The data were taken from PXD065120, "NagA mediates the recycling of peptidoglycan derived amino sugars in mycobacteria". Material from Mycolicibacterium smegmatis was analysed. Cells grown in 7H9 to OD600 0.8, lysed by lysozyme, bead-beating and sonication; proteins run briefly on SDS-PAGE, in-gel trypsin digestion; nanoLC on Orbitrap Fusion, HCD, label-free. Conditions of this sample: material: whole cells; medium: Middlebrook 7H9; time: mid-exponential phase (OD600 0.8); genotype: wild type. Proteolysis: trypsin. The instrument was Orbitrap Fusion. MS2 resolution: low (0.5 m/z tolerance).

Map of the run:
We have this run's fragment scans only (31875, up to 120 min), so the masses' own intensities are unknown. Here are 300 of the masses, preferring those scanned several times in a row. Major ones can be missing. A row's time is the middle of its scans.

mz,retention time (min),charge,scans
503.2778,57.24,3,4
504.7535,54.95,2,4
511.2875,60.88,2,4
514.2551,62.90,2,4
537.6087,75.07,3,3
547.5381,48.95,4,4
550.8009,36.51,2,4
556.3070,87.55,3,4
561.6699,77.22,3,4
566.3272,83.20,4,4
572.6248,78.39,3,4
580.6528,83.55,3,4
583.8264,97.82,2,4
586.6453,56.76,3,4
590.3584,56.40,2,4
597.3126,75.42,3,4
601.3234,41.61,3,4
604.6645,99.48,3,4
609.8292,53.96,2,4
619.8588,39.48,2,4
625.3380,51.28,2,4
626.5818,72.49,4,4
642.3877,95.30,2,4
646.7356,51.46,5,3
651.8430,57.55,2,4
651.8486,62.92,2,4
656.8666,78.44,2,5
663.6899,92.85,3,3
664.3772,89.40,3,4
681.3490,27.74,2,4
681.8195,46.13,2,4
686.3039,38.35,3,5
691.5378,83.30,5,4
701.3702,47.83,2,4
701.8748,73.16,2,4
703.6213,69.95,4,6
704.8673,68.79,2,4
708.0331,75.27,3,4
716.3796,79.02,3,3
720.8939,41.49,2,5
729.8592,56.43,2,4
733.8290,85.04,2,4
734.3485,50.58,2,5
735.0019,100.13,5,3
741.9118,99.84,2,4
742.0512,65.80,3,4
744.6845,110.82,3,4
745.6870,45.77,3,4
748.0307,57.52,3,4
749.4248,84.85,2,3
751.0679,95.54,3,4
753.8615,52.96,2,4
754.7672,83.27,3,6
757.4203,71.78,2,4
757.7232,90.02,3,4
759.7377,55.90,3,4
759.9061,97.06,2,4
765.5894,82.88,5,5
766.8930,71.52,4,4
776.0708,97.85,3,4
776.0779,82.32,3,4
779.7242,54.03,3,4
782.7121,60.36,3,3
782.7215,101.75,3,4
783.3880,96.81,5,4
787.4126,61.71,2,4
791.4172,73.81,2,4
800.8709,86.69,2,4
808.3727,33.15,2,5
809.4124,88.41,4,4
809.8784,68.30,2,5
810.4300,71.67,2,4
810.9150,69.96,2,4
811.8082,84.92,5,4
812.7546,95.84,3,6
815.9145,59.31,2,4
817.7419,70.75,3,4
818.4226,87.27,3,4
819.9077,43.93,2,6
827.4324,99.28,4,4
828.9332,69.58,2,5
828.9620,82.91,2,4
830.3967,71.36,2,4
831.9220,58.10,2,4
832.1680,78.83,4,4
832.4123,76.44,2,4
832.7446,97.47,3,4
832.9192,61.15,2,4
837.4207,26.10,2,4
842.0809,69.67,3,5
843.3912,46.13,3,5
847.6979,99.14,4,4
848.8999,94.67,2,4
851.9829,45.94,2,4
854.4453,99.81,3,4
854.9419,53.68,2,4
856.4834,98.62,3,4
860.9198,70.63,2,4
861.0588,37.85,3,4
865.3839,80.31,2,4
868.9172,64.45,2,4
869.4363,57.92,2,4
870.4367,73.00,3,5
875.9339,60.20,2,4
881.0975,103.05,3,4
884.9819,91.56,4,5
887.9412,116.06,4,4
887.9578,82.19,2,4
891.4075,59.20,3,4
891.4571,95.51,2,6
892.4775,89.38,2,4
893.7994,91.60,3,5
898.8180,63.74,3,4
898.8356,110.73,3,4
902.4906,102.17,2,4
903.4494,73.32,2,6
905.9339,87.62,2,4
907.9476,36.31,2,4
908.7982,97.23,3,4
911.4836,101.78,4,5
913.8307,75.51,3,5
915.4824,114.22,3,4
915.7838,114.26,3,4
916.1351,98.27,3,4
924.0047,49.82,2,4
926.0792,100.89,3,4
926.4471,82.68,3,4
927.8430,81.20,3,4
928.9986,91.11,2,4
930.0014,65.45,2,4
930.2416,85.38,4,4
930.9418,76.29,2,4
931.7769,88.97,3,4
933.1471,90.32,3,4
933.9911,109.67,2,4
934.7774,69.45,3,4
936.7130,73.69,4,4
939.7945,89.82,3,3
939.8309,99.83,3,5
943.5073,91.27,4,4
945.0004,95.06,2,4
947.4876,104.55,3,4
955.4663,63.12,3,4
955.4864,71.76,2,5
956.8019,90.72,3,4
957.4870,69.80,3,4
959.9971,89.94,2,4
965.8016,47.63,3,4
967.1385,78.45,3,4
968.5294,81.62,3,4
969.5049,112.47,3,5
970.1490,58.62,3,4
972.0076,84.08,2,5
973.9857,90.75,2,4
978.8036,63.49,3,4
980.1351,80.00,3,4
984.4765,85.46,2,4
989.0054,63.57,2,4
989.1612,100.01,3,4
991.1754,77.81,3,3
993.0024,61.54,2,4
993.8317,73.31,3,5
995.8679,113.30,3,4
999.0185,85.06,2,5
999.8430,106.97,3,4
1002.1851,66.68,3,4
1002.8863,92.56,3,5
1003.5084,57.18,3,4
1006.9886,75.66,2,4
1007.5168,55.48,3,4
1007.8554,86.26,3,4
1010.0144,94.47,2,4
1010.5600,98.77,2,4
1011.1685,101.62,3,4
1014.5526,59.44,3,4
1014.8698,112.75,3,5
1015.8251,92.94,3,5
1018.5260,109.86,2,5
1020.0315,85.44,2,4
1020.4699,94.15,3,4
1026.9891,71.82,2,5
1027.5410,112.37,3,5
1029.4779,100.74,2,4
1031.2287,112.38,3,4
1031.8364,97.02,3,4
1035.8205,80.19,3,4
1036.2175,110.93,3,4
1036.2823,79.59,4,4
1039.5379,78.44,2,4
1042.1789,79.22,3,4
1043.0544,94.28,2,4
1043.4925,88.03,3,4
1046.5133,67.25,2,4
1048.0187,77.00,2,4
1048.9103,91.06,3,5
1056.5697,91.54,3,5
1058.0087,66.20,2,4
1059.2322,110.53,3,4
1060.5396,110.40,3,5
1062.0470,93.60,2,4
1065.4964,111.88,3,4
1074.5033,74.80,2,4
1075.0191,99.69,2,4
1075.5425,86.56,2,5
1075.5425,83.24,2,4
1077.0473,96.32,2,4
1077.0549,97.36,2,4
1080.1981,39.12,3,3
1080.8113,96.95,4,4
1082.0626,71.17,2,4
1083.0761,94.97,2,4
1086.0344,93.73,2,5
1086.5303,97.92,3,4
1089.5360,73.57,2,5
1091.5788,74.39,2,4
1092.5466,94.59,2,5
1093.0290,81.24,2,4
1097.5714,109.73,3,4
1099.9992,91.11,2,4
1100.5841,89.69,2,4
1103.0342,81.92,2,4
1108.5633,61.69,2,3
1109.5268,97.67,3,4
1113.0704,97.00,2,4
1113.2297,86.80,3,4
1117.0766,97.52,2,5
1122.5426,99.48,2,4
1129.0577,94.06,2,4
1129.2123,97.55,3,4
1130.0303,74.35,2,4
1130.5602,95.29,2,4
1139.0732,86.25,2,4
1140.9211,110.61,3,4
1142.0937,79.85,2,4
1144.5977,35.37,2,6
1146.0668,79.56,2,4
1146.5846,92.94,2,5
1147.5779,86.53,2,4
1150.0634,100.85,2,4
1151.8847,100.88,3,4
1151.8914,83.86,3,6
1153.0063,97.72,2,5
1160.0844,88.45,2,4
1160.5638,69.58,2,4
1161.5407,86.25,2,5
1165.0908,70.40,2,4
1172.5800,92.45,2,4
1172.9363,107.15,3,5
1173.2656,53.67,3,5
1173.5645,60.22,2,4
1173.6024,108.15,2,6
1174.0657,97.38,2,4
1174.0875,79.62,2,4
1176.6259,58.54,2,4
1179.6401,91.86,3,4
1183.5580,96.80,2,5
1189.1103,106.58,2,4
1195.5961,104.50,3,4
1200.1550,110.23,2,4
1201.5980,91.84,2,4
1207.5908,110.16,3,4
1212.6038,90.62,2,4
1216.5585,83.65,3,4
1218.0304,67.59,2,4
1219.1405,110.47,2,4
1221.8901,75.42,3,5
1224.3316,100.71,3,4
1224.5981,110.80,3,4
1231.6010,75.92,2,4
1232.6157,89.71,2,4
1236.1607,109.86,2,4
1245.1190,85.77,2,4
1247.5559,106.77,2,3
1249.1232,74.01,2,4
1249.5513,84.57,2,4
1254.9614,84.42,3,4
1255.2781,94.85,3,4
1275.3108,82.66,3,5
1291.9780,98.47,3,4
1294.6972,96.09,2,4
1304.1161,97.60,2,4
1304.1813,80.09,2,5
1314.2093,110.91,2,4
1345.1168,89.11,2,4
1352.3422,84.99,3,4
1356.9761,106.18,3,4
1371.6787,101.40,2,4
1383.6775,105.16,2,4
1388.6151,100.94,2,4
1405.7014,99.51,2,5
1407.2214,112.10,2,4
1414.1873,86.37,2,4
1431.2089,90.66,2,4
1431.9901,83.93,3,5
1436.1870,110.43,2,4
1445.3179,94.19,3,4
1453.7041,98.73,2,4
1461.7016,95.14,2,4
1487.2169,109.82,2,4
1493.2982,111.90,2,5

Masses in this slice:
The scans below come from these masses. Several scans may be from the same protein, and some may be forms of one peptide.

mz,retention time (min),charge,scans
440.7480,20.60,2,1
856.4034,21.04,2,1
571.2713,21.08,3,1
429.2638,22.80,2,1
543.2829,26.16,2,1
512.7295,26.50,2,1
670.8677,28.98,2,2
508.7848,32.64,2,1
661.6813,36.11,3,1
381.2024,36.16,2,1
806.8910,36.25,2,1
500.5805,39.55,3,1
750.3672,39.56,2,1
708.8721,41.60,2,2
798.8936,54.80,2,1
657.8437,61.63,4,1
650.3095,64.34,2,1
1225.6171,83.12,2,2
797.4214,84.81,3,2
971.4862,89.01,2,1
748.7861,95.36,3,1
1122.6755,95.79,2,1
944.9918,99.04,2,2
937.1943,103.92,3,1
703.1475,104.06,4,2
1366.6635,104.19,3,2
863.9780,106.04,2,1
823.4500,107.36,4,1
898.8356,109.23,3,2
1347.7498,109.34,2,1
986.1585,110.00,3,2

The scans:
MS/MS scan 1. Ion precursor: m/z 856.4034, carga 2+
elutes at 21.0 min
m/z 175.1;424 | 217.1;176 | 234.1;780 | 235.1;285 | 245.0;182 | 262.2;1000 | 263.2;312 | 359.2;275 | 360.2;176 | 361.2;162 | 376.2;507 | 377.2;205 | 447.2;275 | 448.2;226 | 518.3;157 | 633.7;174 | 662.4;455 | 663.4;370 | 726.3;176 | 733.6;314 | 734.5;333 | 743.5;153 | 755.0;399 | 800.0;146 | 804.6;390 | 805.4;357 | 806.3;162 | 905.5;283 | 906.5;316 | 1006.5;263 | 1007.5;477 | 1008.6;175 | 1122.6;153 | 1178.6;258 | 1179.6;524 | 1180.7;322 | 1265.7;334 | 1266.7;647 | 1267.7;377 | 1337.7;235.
What each peak is: 175.1 (y1); 234.1 (a2); 245.0 (b2-NH3); 262.2 (b2); 359.2 (b3-NH3); 376.2 (b3); 447.2 (b4); 518.3 (y5); 633.7 (y14++); 662.4 (y7); 726.3 (y16++); 733.6 (y8); 804.6 (y9); 905.5 (y10); 1006.5 (y11); 1178.6 (y13); 1265.7 (y14)
Candidates:
1) NFNASGDTTAAGSGTGKR (near certain)
From: Nuclease (MSMEI_0363, I7G300)

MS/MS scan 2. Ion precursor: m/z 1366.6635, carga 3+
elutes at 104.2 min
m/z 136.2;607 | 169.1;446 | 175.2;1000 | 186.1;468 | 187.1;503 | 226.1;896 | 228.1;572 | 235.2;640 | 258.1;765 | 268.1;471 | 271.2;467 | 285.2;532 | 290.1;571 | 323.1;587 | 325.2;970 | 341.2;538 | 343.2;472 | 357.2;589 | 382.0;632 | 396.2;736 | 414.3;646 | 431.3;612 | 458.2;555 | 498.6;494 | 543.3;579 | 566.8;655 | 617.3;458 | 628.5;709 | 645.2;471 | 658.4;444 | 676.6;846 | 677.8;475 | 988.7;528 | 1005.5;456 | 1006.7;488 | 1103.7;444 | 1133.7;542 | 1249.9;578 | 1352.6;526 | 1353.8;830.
What each peak is: 136.2 (imm. Y); 175.2 (y1); 186.1 (b3); 290.1 (y2); 414.3 (b5); 628.5 (y12++); 988.7 (y19++); 1005.5 (y10 or b19++); 1352.6 (y13)
Candidates:
1) GAGLDVYATEPC[+57.0215]TDSPLFDLPQVVVTPHLGASTAEAQDR (toss-up)
From: D-3-phosphoglycerate dehydrogenase (serA, I7FJ29), if the peptide is right

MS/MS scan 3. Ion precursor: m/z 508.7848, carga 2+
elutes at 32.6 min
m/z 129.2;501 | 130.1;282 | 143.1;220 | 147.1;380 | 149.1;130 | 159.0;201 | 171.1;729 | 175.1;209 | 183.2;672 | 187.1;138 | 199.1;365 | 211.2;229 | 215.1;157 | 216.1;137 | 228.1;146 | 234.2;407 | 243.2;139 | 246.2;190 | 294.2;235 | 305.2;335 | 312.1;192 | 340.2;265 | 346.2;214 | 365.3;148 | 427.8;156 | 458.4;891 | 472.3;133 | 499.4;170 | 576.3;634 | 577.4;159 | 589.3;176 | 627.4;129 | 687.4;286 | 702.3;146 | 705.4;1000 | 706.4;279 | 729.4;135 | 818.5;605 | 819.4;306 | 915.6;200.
What each peak is: 147.1 (y1); 171.1 (a2); 199.1 (b2); 234.2 (y2); 294.2 (b3-H2O); 305.2 (y3); 312.1 (b3); 458.4 (y9++); 576.3 (y6); 577.4 (y6 M+1); 687.4 (y7-H2O); 705.4 (y7); 706.4 (y7 M+1); 818.5 (y8); 819.4 (y8 M+1); 915.6 (y9)
Candidates:
1) TPLEGTLASK (near certain)
From: Nuclease (MSMEI_0363, I7G300)

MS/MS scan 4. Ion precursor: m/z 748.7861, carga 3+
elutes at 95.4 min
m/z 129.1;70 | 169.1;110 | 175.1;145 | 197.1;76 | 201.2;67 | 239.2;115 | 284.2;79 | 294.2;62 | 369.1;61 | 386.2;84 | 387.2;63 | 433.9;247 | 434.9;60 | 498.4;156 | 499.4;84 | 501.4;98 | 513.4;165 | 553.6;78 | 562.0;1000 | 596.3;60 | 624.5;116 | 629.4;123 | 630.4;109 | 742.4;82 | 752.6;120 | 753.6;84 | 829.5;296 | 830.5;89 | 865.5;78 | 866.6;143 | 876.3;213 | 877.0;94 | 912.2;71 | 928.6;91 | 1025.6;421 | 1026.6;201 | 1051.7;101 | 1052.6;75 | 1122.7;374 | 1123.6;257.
What each peak is: 175.1 (y1); 501.4 (y4); 513.4 (y9++); 562.0 (b12++); 624.5 (b6); 629.4 (y5); 742.4 (y6); 752.6 (b8); 829.5 (y7); 830.5 (y7 M+1); 865.5 (b9); 928.6 (y8); 1025.6 (y9); 1026.6 (y9 M+1); 1051.7 (b11); 1052.6 (b11 M+1); 1122.7 (y10 or b12)
Candidates:
1) KLGLLVGALADAPPVSLQVQVR (near certain)
From: D-3-phosphoglycerate dehydrogenase (serA, I7FJ29)

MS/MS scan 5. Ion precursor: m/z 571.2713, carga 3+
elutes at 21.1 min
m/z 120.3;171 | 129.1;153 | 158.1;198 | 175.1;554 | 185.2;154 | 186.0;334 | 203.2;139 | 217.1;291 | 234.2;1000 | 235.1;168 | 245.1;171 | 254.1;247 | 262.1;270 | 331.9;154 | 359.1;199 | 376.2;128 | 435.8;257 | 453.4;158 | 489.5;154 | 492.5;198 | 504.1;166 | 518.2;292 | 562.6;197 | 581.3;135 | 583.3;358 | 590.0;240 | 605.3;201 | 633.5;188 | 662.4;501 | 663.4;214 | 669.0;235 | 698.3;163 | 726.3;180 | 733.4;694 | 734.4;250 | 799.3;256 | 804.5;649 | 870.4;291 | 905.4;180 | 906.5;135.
The same neutral mass as scan 1, in a different charge state and at about the same time. Shared peaks include scan 1's y1, y5, y7, y8, y9, y10, y14++ and y16++.
What each peak is: 158.1 (y1-NH3); 175.1 (y1); 234.2 (a2); 245.1 (b2-NH3); 262.1 (b2); 331.9 (y7++); 359.1 (b3-NH3); 376.2 (b3); 453.4 (y10++); 504.1 (y11++); 518.2 (y5); 590.0 (y13++); 605.3 (y6); 633.5 (y14++); 662.4 (y7); 663.4 (y7 M+1); 669.0 (y15++); 726.3 (y16++); 733.4 (y8); 734.4 (y8 M+1); 799.3 (y17++); 804.5 (y9); 905.4 (y10)
Candidates:
1) NFNASGDTTAAGSGTGKR (near certain)
From: Nuclease (MSMEI_0363, I7G300)

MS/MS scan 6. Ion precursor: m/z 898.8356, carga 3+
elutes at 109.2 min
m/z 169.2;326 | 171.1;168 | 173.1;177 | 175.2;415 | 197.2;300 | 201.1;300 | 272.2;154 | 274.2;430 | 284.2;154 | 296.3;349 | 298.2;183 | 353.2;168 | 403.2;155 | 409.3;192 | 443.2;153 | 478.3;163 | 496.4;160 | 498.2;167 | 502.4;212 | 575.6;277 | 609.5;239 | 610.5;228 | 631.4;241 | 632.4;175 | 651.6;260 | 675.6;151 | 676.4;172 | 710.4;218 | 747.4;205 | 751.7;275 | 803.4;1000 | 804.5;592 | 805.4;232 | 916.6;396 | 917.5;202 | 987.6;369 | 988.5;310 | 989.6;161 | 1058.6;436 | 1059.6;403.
What each peak is: 173.1 (a2); 175.2 (y1); 201.1 (b2); 274.2 (y2); 298.2 (b3); 403.2 (y3); 478.3 (b5-H2O); 496.4 (b5); 502.4 (y4); 575.6 (b11++); 609.5 (b6); 631.4 (y5); 675.6 (b13++); 803.4 (y7); 804.5 (y7 M+1); 916.6 (y8); 917.5 (y8 M+1); 987.6 (y9); 1058.6 (y10)
Candidates:
1) SLPVVLIADKLAESTVAALGDEVEVR (near certain)
From: D-3-phosphoglycerate dehydrogenase (serA, I7FJ29)

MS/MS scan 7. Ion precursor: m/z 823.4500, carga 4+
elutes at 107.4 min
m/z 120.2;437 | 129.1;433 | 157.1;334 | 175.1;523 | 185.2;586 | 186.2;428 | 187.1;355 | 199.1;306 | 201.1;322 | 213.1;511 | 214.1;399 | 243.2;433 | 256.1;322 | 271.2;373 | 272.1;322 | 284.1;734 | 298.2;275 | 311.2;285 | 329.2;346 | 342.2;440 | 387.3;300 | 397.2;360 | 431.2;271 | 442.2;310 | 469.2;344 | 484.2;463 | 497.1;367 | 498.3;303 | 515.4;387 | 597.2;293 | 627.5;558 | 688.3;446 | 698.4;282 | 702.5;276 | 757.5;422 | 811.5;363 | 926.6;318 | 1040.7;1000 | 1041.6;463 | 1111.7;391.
What each peak is: 120.2 (imm. F); 157.1 (a2); 185.2 (b2); 298.2 (b3); 515.4 (y4); 702.5 (b7); 757.5 (y6); 1040.7 (y8); 1041.6 (y8 M+1); 1111.7 (y9)
Candidates:
1) LALAGEFVPDAVNVGGGVVGEEVAPWLELVRK (toss-up)
From: D-3-phosphoglycerate dehydrogenase (serA, I7FJ29), if the peptide is right

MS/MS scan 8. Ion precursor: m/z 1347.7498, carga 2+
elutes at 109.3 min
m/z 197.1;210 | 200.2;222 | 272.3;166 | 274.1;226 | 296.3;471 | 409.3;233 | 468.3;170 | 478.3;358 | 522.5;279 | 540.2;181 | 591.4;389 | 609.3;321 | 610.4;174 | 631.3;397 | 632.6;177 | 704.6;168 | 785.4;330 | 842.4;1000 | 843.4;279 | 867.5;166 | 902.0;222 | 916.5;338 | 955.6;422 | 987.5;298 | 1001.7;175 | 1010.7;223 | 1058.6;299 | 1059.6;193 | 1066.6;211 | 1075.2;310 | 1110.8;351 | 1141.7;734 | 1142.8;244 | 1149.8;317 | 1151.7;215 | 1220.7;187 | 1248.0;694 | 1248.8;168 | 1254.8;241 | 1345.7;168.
The same neutral mass as scan 6, in a different charge state and at about the same time. Shared peaks include scan 6's b6, y2, y5, y8, y9 and y10.
What each peak is: 274.1 (y2); 468.3 (a5); 478.3 (b5-H2O); 591.4 (b6-H2O); 609.3 (b6); 631.3 (y5); 704.6 (b7-H2O); 785.4 (y7-H2O); 916.5 (y8); 987.5 (y9); 1058.6 (y10); 1059.6 (y10 M+1); 1149.8 (y22++ or b11); 1220.7 (b12); 1248.0 (y24++); 1345.7 (y13)
Candidates:
1) SLPVVLIADKLAESTVAALGDEVEVR (very likely)
From: D-3-phosphoglycerate dehydrogenase (serA, I7FJ29)

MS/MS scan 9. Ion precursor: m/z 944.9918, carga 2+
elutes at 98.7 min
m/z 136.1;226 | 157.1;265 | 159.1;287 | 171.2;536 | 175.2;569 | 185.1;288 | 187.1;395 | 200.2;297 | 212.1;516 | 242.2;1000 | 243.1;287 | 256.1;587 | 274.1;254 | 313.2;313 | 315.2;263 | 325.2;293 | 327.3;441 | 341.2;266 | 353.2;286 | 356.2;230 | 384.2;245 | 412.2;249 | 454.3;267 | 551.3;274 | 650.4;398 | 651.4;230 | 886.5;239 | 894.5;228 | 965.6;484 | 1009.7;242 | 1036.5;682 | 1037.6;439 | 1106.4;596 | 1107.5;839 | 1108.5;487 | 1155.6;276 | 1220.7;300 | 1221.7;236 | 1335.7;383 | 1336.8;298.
What each peak is: 136.1 (imm. Y); 157.1 (y1-H2O); 171.2 (b2); 175.2 (y1); 242.2 (b3); 327.3 (a4); 551.3 (y5); 650.4 (y6); 886.5 (y18-H2O++); 894.5 (y8); 965.6 (y9); 1036.5 (y10); 1037.6 (y10 M+1); 1107.5 (y11); 1108.5 (y11 M+1); 1220.7 (y12); 1221.7 (y12 M+1); 1335.7 (y13); 1336.8 (y13 M+1)
Candidates:
1) VAALQADLAAAEDVYAAAR (near certain)
From: Nuclease (MSMEI_0363, I7G300)

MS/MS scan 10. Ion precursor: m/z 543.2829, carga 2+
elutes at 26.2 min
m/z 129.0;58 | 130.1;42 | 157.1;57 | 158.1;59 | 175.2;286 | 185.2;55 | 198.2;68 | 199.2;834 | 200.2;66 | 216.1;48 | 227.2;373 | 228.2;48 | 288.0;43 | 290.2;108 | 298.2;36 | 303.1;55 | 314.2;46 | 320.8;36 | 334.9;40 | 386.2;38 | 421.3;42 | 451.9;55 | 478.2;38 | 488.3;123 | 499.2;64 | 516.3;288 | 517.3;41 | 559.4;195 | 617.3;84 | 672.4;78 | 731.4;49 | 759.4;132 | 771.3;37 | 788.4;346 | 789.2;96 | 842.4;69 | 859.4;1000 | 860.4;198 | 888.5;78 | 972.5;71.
What each peak is: 157.1 (y1-H2O); 158.1 (y1-NH3); 175.2 (y1); 199.2 (a2); 227.2 (b2); 290.2 (y2); 298.2 (b3); 499.2 (y4-NH3); 516.3 (y4); 517.3 (y4 M+1); 617.3 (y5); 731.4 (y6); 771.3 (y7-NH3); 788.4 (y7); 789.2 (y7 M+1); 842.4 (y8-NH3); 859.4 (y8); 860.4 (y8 M+1); 972.5 (y9)
Candidates:
1) LLAGNTPEDR (near certain)
From: Nuclease (MSMEI_0363, I7G300)

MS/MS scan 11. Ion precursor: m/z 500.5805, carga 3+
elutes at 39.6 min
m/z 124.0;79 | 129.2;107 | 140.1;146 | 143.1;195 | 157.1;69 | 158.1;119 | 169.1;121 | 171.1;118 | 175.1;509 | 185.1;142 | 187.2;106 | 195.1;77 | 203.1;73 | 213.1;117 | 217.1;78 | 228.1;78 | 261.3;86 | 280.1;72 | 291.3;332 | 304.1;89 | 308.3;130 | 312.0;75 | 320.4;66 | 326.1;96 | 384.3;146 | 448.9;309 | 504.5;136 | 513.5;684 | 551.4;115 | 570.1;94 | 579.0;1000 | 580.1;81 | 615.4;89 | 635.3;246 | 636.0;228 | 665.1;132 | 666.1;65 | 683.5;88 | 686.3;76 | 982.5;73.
What each peak is: 158.1 (y1-NH3); 175.1 (y1); 203.1 (a2); 213.1 (b2-H2O or y3++); 291.3 (y4++); 312.0 (y2); 326.1 (b3-H2O); 384.3 (y6++); 448.9 (y7++); 504.5 (y8-H2O++); 513.5 (y8++); 579.0 (y9++); 635.3 (y10++); 686.3 (y11++)
Candidates:
1) ETLMEEADRLHR (near certain)
From: Nuclease (MSMEI_0363, I7G300)

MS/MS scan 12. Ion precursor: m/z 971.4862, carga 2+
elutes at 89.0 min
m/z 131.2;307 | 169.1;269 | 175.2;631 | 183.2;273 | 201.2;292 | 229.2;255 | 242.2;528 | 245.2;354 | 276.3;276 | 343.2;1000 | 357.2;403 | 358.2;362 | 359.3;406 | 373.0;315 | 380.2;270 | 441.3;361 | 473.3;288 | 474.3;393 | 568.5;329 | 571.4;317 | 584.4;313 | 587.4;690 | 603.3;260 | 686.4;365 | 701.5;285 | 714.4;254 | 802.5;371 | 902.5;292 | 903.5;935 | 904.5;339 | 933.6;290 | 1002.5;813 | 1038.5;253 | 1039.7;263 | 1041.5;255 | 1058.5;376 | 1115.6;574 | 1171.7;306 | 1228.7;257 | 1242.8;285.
What each peak is: 242.2 (b2); 276.3 (y2); 357.2 (b3); 473.3 (y4-NH3); 571.4 (a5); 587.4 (y5); 686.4 (a6); 701.5 (y6); 714.4 (b6); 903.5 (y8); 904.5 (y8 M+1); 1002.5 (y9); 1039.7 (b9); 1115.6 (y10); 1228.7 (y11)
Candidates:
1) LQDELDLLVSDNPDVEK (near certain)
From: Nuclease (MSMEI_0363, I7G300)

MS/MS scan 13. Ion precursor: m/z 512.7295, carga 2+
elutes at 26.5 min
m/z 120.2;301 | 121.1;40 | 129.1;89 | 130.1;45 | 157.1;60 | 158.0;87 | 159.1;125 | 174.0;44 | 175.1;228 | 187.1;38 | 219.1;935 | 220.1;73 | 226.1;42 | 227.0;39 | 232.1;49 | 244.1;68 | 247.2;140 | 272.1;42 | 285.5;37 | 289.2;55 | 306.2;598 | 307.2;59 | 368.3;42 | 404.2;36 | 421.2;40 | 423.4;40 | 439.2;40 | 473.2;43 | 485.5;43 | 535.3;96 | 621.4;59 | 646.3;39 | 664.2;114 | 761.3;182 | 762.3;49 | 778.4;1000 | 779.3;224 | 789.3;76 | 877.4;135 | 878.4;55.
What each peak is: 157.1 (y1-H2O); 158.0 (y1-NH3); 175.1 (y1); 219.1 (a2); 247.2 (b2); 289.2 (y2-NH3); 306.2 (y2); 404.2 (y3-NH3); 421.2 (y3); 439.2 (y7++); 473.2 (b4-NH3); 535.3 (y4); 646.3 (y5-H2O); 664.2 (y5); 761.3 (y6-NH3); 762.3 (y6-NH3 M+1); 778.4 (y6); 779.3 (y6 M+1); 877.4 (y7); 878.4 (y7 M+1)
Candidates:
1) FVNENDMR (near certain)
From: Nuclease (MSMEI_0363, I7G300)

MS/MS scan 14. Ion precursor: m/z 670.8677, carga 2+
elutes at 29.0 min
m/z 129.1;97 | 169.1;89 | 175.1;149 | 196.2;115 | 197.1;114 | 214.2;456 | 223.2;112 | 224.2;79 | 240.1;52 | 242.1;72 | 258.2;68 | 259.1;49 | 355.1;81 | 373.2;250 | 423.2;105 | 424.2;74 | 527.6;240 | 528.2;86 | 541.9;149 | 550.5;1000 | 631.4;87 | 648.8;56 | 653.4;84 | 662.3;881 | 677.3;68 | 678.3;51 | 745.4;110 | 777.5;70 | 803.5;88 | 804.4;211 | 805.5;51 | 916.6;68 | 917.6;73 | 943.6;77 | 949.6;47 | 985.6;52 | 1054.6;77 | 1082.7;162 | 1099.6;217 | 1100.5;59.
What each peak is: 175.1 (y1); 214.2 (a2); 242.1 (b2); 373.2 (y6++); 550.5 (y10++); 662.3 (precursor-H2O++); 745.4 (y6); 985.6 (y9-NH3); 1082.7 (y10-NH3); 1099.6 (y10); 1100.5 (y10 M+1)
Candidates:
1) QIPAADATLRER (very likely)
From: D-3-phosphoglycerate dehydrogenase (serA, I7FJ29)

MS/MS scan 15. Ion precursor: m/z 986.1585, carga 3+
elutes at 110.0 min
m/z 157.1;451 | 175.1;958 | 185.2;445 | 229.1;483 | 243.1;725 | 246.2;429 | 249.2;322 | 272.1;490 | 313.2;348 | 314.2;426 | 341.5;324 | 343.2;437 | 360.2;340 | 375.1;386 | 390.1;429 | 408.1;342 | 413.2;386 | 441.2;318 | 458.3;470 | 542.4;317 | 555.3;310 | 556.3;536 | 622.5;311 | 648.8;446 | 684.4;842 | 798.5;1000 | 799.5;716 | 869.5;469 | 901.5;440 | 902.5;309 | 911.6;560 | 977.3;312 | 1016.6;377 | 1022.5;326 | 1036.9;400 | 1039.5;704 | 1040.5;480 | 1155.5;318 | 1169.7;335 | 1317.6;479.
What each peak is: 175.1 (y1); 246.2 (y2); 249.2 (a2); 408.1 (b3); 684.4 (y6); 798.5 (y7); 911.6 (y8); 1039.5 (y9); 1040.5 (y9 M+1)
Candidates:
1) EFMLDEPASLAGVDEALEQINPLVEAR (very likely)
From: Nuclease (MSMEI_0363, I7G300)

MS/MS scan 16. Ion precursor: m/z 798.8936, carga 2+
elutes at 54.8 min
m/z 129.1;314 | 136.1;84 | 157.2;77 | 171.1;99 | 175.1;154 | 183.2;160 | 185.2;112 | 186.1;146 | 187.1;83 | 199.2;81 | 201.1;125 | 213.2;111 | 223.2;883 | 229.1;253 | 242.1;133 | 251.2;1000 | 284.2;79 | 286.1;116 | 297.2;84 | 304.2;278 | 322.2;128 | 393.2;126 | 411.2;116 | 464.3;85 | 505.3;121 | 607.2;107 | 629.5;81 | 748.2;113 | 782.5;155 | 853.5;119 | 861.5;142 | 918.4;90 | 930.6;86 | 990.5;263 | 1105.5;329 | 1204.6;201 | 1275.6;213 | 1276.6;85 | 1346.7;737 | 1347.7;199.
What each peak is: 157.2 (y1-H2O); 175.1 (y1); 223.2 (a2); 251.2 (b2); 286.1 (y2-NH3); 304.2 (b3-H2O); 322.2 (b3); 393.2 (b4); 464.3 (a5); 505.3 (y4); 607.2 (b6); 629.5 (y11-H2O++); 748.2 (y6); 861.5 (y7); 990.5 (y8); 1105.5 (y9); 1204.6 (y10); 1275.6 (y11); 1276.6 (y11 M+1); 1346.7 (y12); 1347.7 (y12 M+1)
Candidates:
1) HLAAVDELNEMAQR (near certain)
From: Nuclease (MSMEI_0363, I7G300)

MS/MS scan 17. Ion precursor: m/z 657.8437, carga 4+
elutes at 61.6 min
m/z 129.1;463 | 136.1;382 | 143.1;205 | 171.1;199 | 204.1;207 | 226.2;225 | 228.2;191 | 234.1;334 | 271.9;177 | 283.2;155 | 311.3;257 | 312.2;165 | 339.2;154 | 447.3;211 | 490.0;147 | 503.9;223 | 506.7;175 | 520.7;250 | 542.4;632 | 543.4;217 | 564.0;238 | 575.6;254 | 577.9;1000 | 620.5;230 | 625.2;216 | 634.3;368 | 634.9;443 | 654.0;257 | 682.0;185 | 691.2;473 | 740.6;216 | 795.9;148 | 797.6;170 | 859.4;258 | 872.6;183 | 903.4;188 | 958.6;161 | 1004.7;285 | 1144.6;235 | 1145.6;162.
What each peak is: 129.1 (y1-H2O); 136.1 (imm. Y); 204.1 (y2); 234.1 (a2); 271.9 (y6++); 520.7 (b9++); 542.4 (y6); 543.4 (y6 M+1); 575.6 (y11++); 577.9 (b10++); 625.2 (y12++); 634.3 (b11++); 691.2 (b12++); 740.6 (b13++); 797.6 (b14++); 872.6 (y9); 903.4 (b8)
Candidates:
1) NFDLRAEGHNLIVNYSDKPGALGK (near certain)
From: D-3-phosphoglycerate dehydrogenase (serA, I7FJ29)

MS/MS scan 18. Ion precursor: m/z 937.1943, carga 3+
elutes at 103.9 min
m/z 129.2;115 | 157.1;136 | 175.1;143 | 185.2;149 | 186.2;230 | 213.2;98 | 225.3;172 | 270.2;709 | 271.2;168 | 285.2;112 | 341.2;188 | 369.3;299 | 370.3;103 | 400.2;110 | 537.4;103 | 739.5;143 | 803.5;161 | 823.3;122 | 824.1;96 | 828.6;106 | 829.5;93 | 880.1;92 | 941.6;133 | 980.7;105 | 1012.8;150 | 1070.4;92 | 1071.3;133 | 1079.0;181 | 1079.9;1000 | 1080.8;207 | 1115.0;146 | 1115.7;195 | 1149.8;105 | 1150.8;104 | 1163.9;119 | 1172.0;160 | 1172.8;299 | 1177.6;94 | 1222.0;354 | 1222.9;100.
What each peak is: 129.2 (a2); 157.1 (b2); 175.1 (y1); 185.2 (b4++); 270.2 (b3); 341.2 (a4); 369.3 (b4); 370.3 (b4 M+1); 400.2 (y4-H2O); 739.5 (y7-H2O); 823.3 (y16++); 828.6 (y8); 941.6 (y9); 1012.8 (y10); 1079.0 (y21++); 1115.0 (y22++); 1149.8 (y11); 1172.0 (y23++)
Candidates:
1) GVLVVNAPTSNIHSAAEHAIALLLATAR (very likely)
From: D-3-phosphoglycerate dehydrogenase (serA, I7FJ29)

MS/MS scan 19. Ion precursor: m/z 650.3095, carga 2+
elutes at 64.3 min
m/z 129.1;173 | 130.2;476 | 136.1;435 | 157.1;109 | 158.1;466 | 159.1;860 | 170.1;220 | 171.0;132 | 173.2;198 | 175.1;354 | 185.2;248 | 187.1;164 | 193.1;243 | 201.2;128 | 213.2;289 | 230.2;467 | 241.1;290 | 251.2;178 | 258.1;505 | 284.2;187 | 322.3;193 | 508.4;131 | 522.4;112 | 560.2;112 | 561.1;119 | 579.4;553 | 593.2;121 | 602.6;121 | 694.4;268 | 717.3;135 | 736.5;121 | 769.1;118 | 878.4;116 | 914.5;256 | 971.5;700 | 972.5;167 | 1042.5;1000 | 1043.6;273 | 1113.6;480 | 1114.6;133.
What each peak is: 136.1 (imm. Y); 157.1 (y1-H2O); 175.1 (y1); 230.2 (a2); 241.1 (b2-NH3); 258.1 (b2); 322.3 (y2); 508.4 (y4); 579.4 (y5); 694.4 (y6); 914.5 (y8); 971.5 (y9); 972.5 (y9 M+1); 1042.5 (y10); 1043.6 (y10 M+1); 1113.6 (y11); 1114.6 (y11 M+1)
Candidates:
1) WAAGGYDASVFR (near certain)
From: Nuclease (MSMEI_0363, I7G300)

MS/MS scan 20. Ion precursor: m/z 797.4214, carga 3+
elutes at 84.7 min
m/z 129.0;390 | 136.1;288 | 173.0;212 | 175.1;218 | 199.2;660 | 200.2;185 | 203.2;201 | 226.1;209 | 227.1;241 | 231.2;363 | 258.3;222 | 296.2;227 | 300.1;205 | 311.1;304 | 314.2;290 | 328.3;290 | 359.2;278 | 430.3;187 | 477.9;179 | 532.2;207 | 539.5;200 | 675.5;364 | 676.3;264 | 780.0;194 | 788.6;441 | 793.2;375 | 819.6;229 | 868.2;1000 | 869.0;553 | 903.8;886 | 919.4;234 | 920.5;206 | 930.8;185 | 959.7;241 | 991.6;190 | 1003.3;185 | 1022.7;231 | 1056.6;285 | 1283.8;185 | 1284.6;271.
What each peak is: 175.1 (y1); 199.2 (a2); 227.1 (b2); 328.3 (b3); 675.5 (y6); 788.6 (y7); 793.2 (b15-H2O++); 819.6 (y15++); 868.2 (y16++); 903.8 (y17++); 919.4 (y8); 1056.6 (y9); 1283.8 (y11)
Candidates:
1) LITEQAPGAILNLHMIADNEAR (near certain)
From: Nuclease (MSMEI_0363, I7G300)

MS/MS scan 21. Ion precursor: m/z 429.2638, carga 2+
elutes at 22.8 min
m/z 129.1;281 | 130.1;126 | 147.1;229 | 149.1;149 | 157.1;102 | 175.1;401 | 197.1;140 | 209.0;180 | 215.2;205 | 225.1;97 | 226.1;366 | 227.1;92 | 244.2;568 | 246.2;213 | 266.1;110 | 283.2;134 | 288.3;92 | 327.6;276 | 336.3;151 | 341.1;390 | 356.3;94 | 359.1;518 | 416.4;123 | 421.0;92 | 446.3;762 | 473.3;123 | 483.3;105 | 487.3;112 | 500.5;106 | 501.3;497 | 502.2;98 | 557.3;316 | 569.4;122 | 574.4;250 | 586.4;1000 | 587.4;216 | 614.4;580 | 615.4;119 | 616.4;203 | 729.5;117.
What each peak is: 129.1 (a1 or y1-H2O); 147.1 (y1); 226.1 (y2-H2O); 244.2 (y2); 473.3 (a5); 483.3 (b5-H2O); 501.3 (b5); 502.2 (b5 M+1); 614.4 (b6); 615.4 (b6 M+1)
Candidates:
1) RLGSSLPK (near certain)
From: Nuclease (MSMEI_0363, I7G300)

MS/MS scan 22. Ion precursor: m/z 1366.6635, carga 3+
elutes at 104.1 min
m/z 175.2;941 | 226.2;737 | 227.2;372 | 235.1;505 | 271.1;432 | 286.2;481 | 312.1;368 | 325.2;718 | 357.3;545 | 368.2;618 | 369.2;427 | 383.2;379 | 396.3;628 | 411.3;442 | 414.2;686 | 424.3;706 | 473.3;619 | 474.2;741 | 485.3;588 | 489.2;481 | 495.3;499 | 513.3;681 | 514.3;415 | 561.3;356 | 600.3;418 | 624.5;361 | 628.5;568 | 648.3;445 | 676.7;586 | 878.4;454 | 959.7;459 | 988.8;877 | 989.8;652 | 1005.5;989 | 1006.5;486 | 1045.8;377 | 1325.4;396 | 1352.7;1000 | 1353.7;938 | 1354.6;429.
What each peak is: 175.2 (y1); 414.2 (b5); 489.2 (y4); 495.3 (b6-H2O); 513.3 (b6); 628.5 (y12++); 988.8 (y19++); 1005.5 (y10); 1006.5 (y10 M+1); 1352.7 (y13); 1353.7 (y13 M+1)
Candidates:
1) GAGLDVYATEPC[+57.0215]TDSPLFDLPQVVVTPHLGASTAEAQDR (very likely)
From: D-3-phosphoglycerate dehydrogenase (serA, I7FJ29)

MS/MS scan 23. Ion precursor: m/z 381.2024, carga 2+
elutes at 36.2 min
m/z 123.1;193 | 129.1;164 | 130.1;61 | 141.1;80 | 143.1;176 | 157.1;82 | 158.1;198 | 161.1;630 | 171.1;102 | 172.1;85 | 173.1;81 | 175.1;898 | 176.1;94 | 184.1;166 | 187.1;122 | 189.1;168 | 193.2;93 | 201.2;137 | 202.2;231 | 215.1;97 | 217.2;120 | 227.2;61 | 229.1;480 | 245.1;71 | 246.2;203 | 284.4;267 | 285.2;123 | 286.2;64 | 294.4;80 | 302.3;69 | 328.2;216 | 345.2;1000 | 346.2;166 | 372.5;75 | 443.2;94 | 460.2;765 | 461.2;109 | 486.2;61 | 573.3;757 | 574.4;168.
What each peak is: 157.1 (y1-H2O); 158.1 (y1-NH3); 161.1 (a2); 171.1 (b2-H2O); 175.1 (y1); 189.1 (b2); 229.1 (y2-NH3); 246.2 (y2); 302.3 (b3); 328.2 (y3-NH3); 345.2 (y3); 443.2 (y4-NH3); 460.2 (y4); 461.2 (y4 M+1); 573.3 (y5); 574.4 (y5 M+1)
Candidates:
1) GMLDVAR (near certain)
From: Nuclease (MSMEI_0363, I7G300)

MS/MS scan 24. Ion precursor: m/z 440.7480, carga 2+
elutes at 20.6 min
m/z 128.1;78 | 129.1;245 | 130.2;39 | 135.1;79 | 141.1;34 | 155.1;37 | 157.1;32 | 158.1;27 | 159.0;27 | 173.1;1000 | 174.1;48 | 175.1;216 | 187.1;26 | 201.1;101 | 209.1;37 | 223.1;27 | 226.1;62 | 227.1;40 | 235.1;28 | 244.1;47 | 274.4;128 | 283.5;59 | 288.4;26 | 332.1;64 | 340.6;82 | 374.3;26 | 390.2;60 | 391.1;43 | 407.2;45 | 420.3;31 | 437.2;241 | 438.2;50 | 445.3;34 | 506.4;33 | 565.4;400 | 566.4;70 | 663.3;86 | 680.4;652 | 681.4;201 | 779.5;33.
What each peak is: 157.1 (y1-H2O); 173.1 (a2); 175.1 (y1); 201.1 (b2); 274.4 (y2 or y4-H2O++); 340.6 (y5++); 420.3 (y3-NH3); 437.2 (y3); 438.2 (y3 M+1); 565.4 (y4); 566.4 (y4 M+1); 663.3 (y5-NH3); 680.4 (y5); 681.4 (y5 M+1); 779.5 (y6)
Candidates:
1) TVDKYVR (near certain)
From: Nuclease (MSMEI_0363, I7G300)

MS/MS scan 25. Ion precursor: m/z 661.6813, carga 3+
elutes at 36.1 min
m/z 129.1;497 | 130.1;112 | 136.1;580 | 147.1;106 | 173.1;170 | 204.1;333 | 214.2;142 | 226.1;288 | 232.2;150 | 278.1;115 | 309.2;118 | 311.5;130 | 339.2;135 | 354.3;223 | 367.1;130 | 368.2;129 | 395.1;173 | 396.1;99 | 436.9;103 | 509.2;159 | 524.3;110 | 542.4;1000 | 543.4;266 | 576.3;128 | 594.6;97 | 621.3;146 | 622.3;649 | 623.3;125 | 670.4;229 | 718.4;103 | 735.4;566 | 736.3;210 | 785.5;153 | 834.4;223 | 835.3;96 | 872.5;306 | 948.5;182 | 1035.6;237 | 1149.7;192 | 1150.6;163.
Compared with scan 17, the neutral mass is about 645.32 Da lighter. Recurring here: scan 17's y2, y6 and y9.
What each peak is: 129.1 (y1-H2O); 136.1 (imm. Y); 147.1 (y1); 173.1 (a2); 204.1 (y2); 395.1 (b4); 436.9 (y9++); 509.2 (b5); 542.4 (y6); 543.4 (y6 M+1); 576.3 (y16+++); 622.3 (b6); 623.3 (b6 M+1); 670.4 (y7); 718.4 (b7-NH3); 735.4 (b7); 736.3 (b7 M+1); 785.5 (y8); 872.5 (y9); 948.5 (b9); 1035.6 (y10); 1149.7 (y11); 1150.6 (y11 M+1)
Candidates:
1) AEGHNLIVNYSDKPGALGK (near certain)
From: D-3-phosphoglycerate dehydrogenase (serA, I7FJ29)

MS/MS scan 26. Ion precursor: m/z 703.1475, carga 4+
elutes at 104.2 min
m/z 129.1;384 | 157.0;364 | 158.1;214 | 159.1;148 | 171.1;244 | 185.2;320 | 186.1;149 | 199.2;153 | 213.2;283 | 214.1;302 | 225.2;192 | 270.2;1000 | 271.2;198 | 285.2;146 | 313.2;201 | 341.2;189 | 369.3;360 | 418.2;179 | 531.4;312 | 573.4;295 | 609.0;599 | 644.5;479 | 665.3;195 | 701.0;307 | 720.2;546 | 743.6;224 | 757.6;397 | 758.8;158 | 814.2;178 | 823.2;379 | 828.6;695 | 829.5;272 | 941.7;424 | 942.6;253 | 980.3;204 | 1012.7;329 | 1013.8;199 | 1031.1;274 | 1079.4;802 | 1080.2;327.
The same neutral mass as scan 18, in a different charge state and at about the same time. Recurring here: that scan's b3, b4, y8, y9, y10, y16++ and y21++.
What each peak is: 129.1 (a2); 157.0 (b2 or y1-H2O); 270.2 (b3); 341.2 (a4); 369.3 (b4); 418.2 (y4); 531.4 (y5); 644.5 (y6); 743.6 (y22+++); 757.6 (y7); 758.8 (y7 M+1); 814.2 (y16-H2O++); 823.2 (y16++); 828.6 (y8); 829.5 (y8 M+1); 941.7 (y9); 942.6 (y9 M+1); 980.3 (y19++); 1012.7 (y10); 1013.8 (y10 M+1); 1079.4 (y21++)
Candidates:
1) GVLVVNAPTSNIHSAAEHAIALLLATAR (near certain)
From: D-3-phosphoglycerate dehydrogenase (serA, I7FJ29)

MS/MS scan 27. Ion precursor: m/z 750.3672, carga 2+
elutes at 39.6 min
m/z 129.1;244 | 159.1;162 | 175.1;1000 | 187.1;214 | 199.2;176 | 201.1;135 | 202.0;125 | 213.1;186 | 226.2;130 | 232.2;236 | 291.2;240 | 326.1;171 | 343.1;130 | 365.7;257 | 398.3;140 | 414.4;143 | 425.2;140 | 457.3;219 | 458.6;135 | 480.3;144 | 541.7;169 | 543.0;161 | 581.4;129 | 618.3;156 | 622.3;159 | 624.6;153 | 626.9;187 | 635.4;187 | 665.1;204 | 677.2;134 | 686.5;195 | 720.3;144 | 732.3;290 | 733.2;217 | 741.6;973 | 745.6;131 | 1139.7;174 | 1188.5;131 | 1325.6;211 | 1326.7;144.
What each peak is: 175.1 (y1); 213.1 (b2-H2O); 326.1 (b3-H2O); 425.2 (y3); 457.3 (b4-H2O); 581.4 (y4); 635.4 (y10++); 741.6 (precursor-H2O++); 1188.5 (b10); 1325.6 (b11); 1326.7 (b11 M+1)
Candidates:
1) ETLMEEADRLHR (near certain)
From: Nuclease (MSMEI_0363, I7G300)

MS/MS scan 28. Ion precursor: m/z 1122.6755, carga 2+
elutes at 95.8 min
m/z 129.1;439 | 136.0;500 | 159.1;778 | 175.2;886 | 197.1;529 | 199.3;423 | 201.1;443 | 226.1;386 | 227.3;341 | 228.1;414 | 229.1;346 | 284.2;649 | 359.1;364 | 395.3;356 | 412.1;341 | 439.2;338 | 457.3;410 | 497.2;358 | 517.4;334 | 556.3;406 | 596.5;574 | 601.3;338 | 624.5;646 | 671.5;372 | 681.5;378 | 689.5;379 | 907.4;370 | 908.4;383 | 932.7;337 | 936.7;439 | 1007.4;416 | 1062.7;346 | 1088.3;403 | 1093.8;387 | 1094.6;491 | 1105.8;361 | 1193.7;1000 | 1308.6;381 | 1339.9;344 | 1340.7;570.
What each peak is: 175.2 (y1); 395.3 (b4-NH3); 596.5 (a6); 624.5 (b6); 681.5 (b7); 936.7 (b10); 1193.7 (y11); 1308.6 (y12)
Candidates:
1) KLGLLVGALADAPPVSLQVQVR (very likely)
From: D-3-phosphoglycerate dehydrogenase (serA, I7FJ29)

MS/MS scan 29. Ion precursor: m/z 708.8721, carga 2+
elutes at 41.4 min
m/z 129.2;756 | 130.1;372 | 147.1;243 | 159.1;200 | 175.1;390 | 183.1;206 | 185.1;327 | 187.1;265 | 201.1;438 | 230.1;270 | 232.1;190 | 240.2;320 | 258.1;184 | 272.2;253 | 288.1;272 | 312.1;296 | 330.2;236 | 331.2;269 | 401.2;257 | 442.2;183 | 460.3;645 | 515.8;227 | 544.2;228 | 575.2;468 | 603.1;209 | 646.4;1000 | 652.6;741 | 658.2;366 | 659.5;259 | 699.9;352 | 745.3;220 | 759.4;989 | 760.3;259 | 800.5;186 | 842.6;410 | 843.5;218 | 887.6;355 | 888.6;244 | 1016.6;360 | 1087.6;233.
What each peak is: 175.1 (y1); 183.1 (b2-H2O); 201.1 (b2); 232.1 (y2); 312.1 (b3-H2O); 330.2 (b3); 331.2 (y3); 401.2 (b4); 442.2 (y4-H2O); 460.3 (y4); 544.2 (y10++ or b10++); 575.2 (y5); 646.4 (y6); 652.6 (y12++); 699.9 (precursor-H2O++); 759.4 (y7); 760.3 (y7 M+1); 842.6 (b8); 843.5 (b8 M+1); 887.6 (y8); 888.6 (y8 M+1); 1016.6 (y9); 1087.6 (y10)
Candidates:
1) LSEAEKLADEVGR (near certain)
From: Nuclease (MSMEI_0363, I7G300)

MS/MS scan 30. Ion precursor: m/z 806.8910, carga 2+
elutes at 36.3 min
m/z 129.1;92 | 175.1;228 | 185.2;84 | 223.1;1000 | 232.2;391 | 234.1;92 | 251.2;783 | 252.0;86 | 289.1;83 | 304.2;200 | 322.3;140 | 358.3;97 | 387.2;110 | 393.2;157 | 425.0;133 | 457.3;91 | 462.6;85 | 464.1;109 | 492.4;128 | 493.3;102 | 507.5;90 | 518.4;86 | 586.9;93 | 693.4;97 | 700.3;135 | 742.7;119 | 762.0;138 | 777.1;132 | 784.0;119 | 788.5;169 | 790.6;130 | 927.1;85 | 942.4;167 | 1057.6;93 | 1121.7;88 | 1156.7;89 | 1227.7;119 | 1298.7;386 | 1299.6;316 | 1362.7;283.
Against scan 16, the neutral mass is about 15.99 Da heavier. Shared peaks include that scan's b2, b3, b4 and y1. Shifted by that mass: scan 16's y9 to 1121.7, y12 to 1362.7.
What each peak is: 175.1 (y1); 223.1 (a2); 251.2 (b2); 304.2 (b3-H2O); 322.3 (b3); 393.2 (b4); 492.4 (b5); 1121.7 (y9); 1362.7 (y12)
Candidates:
1) HLAAVDELNEM[+15.9949]AQR (very likely)
From: Nuclease (MSMEI_0363, I7G300)

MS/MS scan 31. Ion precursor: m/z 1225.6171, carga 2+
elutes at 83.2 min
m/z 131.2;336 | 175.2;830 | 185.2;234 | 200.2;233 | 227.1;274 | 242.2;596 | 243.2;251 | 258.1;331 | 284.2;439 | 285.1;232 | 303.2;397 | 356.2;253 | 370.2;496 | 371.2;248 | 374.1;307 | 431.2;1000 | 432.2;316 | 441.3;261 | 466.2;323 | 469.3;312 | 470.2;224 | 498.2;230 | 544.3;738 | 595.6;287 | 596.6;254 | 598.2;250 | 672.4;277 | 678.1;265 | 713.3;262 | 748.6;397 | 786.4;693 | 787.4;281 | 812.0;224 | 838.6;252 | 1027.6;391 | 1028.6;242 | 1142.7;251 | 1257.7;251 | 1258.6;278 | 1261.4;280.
What each peak is: 175.2 (y1); 242.2 (b2); 303.2 (y2); 356.2 (y3-H2O); 370.2 (b3); 374.1 (y3); 431.2 (y4); 432.2 (y4 M+1); 441.3 (b4); 498.2 (b5); 544.3 (y5); 672.4 (y6); 786.4 (y7); 787.4 (y7 M+1); 1027.6 (y9); 1028.6 (y9 M+1); 1142.7 (y10); 1257.7 (y11)
Candidates:
1) LQQAGPEIENLDDQINQLGAQR (near certain)
From: Nuclease (MSMEI_0363, I7G300)

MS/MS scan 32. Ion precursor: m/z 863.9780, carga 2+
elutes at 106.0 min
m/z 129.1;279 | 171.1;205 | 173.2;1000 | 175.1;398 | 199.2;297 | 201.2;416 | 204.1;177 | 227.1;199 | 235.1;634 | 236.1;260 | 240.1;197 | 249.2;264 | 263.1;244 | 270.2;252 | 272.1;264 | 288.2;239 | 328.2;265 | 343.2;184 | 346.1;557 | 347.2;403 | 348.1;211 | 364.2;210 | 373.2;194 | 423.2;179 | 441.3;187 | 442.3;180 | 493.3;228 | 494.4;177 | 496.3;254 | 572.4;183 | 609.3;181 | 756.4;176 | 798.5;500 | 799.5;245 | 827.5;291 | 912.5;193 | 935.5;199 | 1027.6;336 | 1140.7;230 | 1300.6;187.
What each peak is: 175.1 (y1 or b2); 270.2 (b3-H2O); 288.2 (b3); 373.2 (a4); 496.3 (y4); 609.3 (y5); 756.4 (y6); 827.5 (y7); 1027.6 (y9); 1140.7 (y10)
Candidates:
1) SSLLDAISLAFLPSHR (near certain)
From: Nuclease (MSMEI_0363, I7G300)

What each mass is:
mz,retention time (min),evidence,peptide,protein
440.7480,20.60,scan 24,TVDKYVR,Nuclease (I7G300)
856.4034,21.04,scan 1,NFNASGDTTAAGSGTGKR,Nuclease (I7G300)
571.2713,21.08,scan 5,NFNASGDTTAAGSGTGKR,Nuclease (I7G300)
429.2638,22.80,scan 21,RLGSSLPK,Nuclease (I7G300)
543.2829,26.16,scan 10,LLAGNTPEDR,Nuclease (I7G300)
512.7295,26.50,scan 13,FVNENDMR,Nuclease (I7G300)
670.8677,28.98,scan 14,QIPAADATLRER,serA
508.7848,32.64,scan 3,TPLEGTLASK,Nuclease (I7G300)
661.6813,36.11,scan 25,AEGHNLIVNYSDKPGALGK,serA
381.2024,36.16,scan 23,GMLDVAR,Nuclease (I7G300)
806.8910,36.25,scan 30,HLAAVDELNEM[+15.9949]AQR,Nuclease (I7G300)
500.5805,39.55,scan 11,ETLMEEADRLHR,Nuclease (I7G300)
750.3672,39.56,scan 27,ETLMEEADRLHR,Nuclease (I7G300)
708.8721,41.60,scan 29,LSEAEKLADEVGR,Nuclease (I7G300)
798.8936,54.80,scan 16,HLAAVDELNEMAQR,Nuclease (I7G300)
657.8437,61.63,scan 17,NFDLRAEGHNLIVNYSDKPGALGK,serA
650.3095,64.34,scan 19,WAAGGYDASVFR,Nuclease (I7G300)
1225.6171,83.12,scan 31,LQQAGPEIENLDDQINQLGAQR,Nuclease (I7G300)
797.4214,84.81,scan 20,LITEQAPGAILNLHMIADNEAR,Nuclease (I7G300)
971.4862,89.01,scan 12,LQDELDLLVSDNPDVEK,Nuclease (I7G300)
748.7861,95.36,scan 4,KLGLLVGALADAPPVSLQVQVR,serA
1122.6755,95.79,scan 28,KLGLLVGALADAPPVSLQVQVR,serA
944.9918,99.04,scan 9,VAALQADLAAAEDVYAAAR,Nuclease (I7G300)
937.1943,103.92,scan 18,GVLVVNAPTSNIHSAAEHAIALLLATAR,serA
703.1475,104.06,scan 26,GVLVVNAPTSNIHSAAEHAIALLLATAR,serA
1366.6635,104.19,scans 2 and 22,GAGLDVYATEPC[+57.0215]TDSPLFDLPQVVVTPHLGASTAEAQDR,serA
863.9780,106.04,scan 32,SSLLDAISLAFLPSHR,Nuclease (I7G300)
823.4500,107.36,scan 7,LALAGEFVPDAVNVGGGVVGEEVAPWLELVRK (uncertain),"serA, if the peptide is right"
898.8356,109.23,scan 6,SLPVVLIADKLAESTVAALGDEVEVR,serA
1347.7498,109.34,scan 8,SLPVVLIADKLAESTVAALGDEVEVR,serA
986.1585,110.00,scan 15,EFMLDEPASLAGVDEALEQINPLVEAR,Nuclease (I7G300)

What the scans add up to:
- Scans 1, 3, 5, 9, 10, 11, 12, 13, 15, 16, 19, 20, 21, 23, 24, 27, 29, 30, 31 and 32: 17 peptides of Nuclease (MSMEI_0363, I7G300). These scans cover residues 46-61, 63-87, 162-173, 224-257, 300-321, 356-368, 396-407, 442-449, 513-520, 536-545, 621-639, 684-700, 852-873, 905-918 and 947-956 of its 1118 residues.
- Scans 4, 6, 8, 14, 17, 18, 22, 25, 26 and 28: 7 peptides of D-3-phosphoglycerate dehydrogenase (serA, I7FJ29). These scans cover residues 2-27, 88-127, 252-290, 332-353 and 446-469 of its 528 residues. Scans 2 and 7 may belong here too.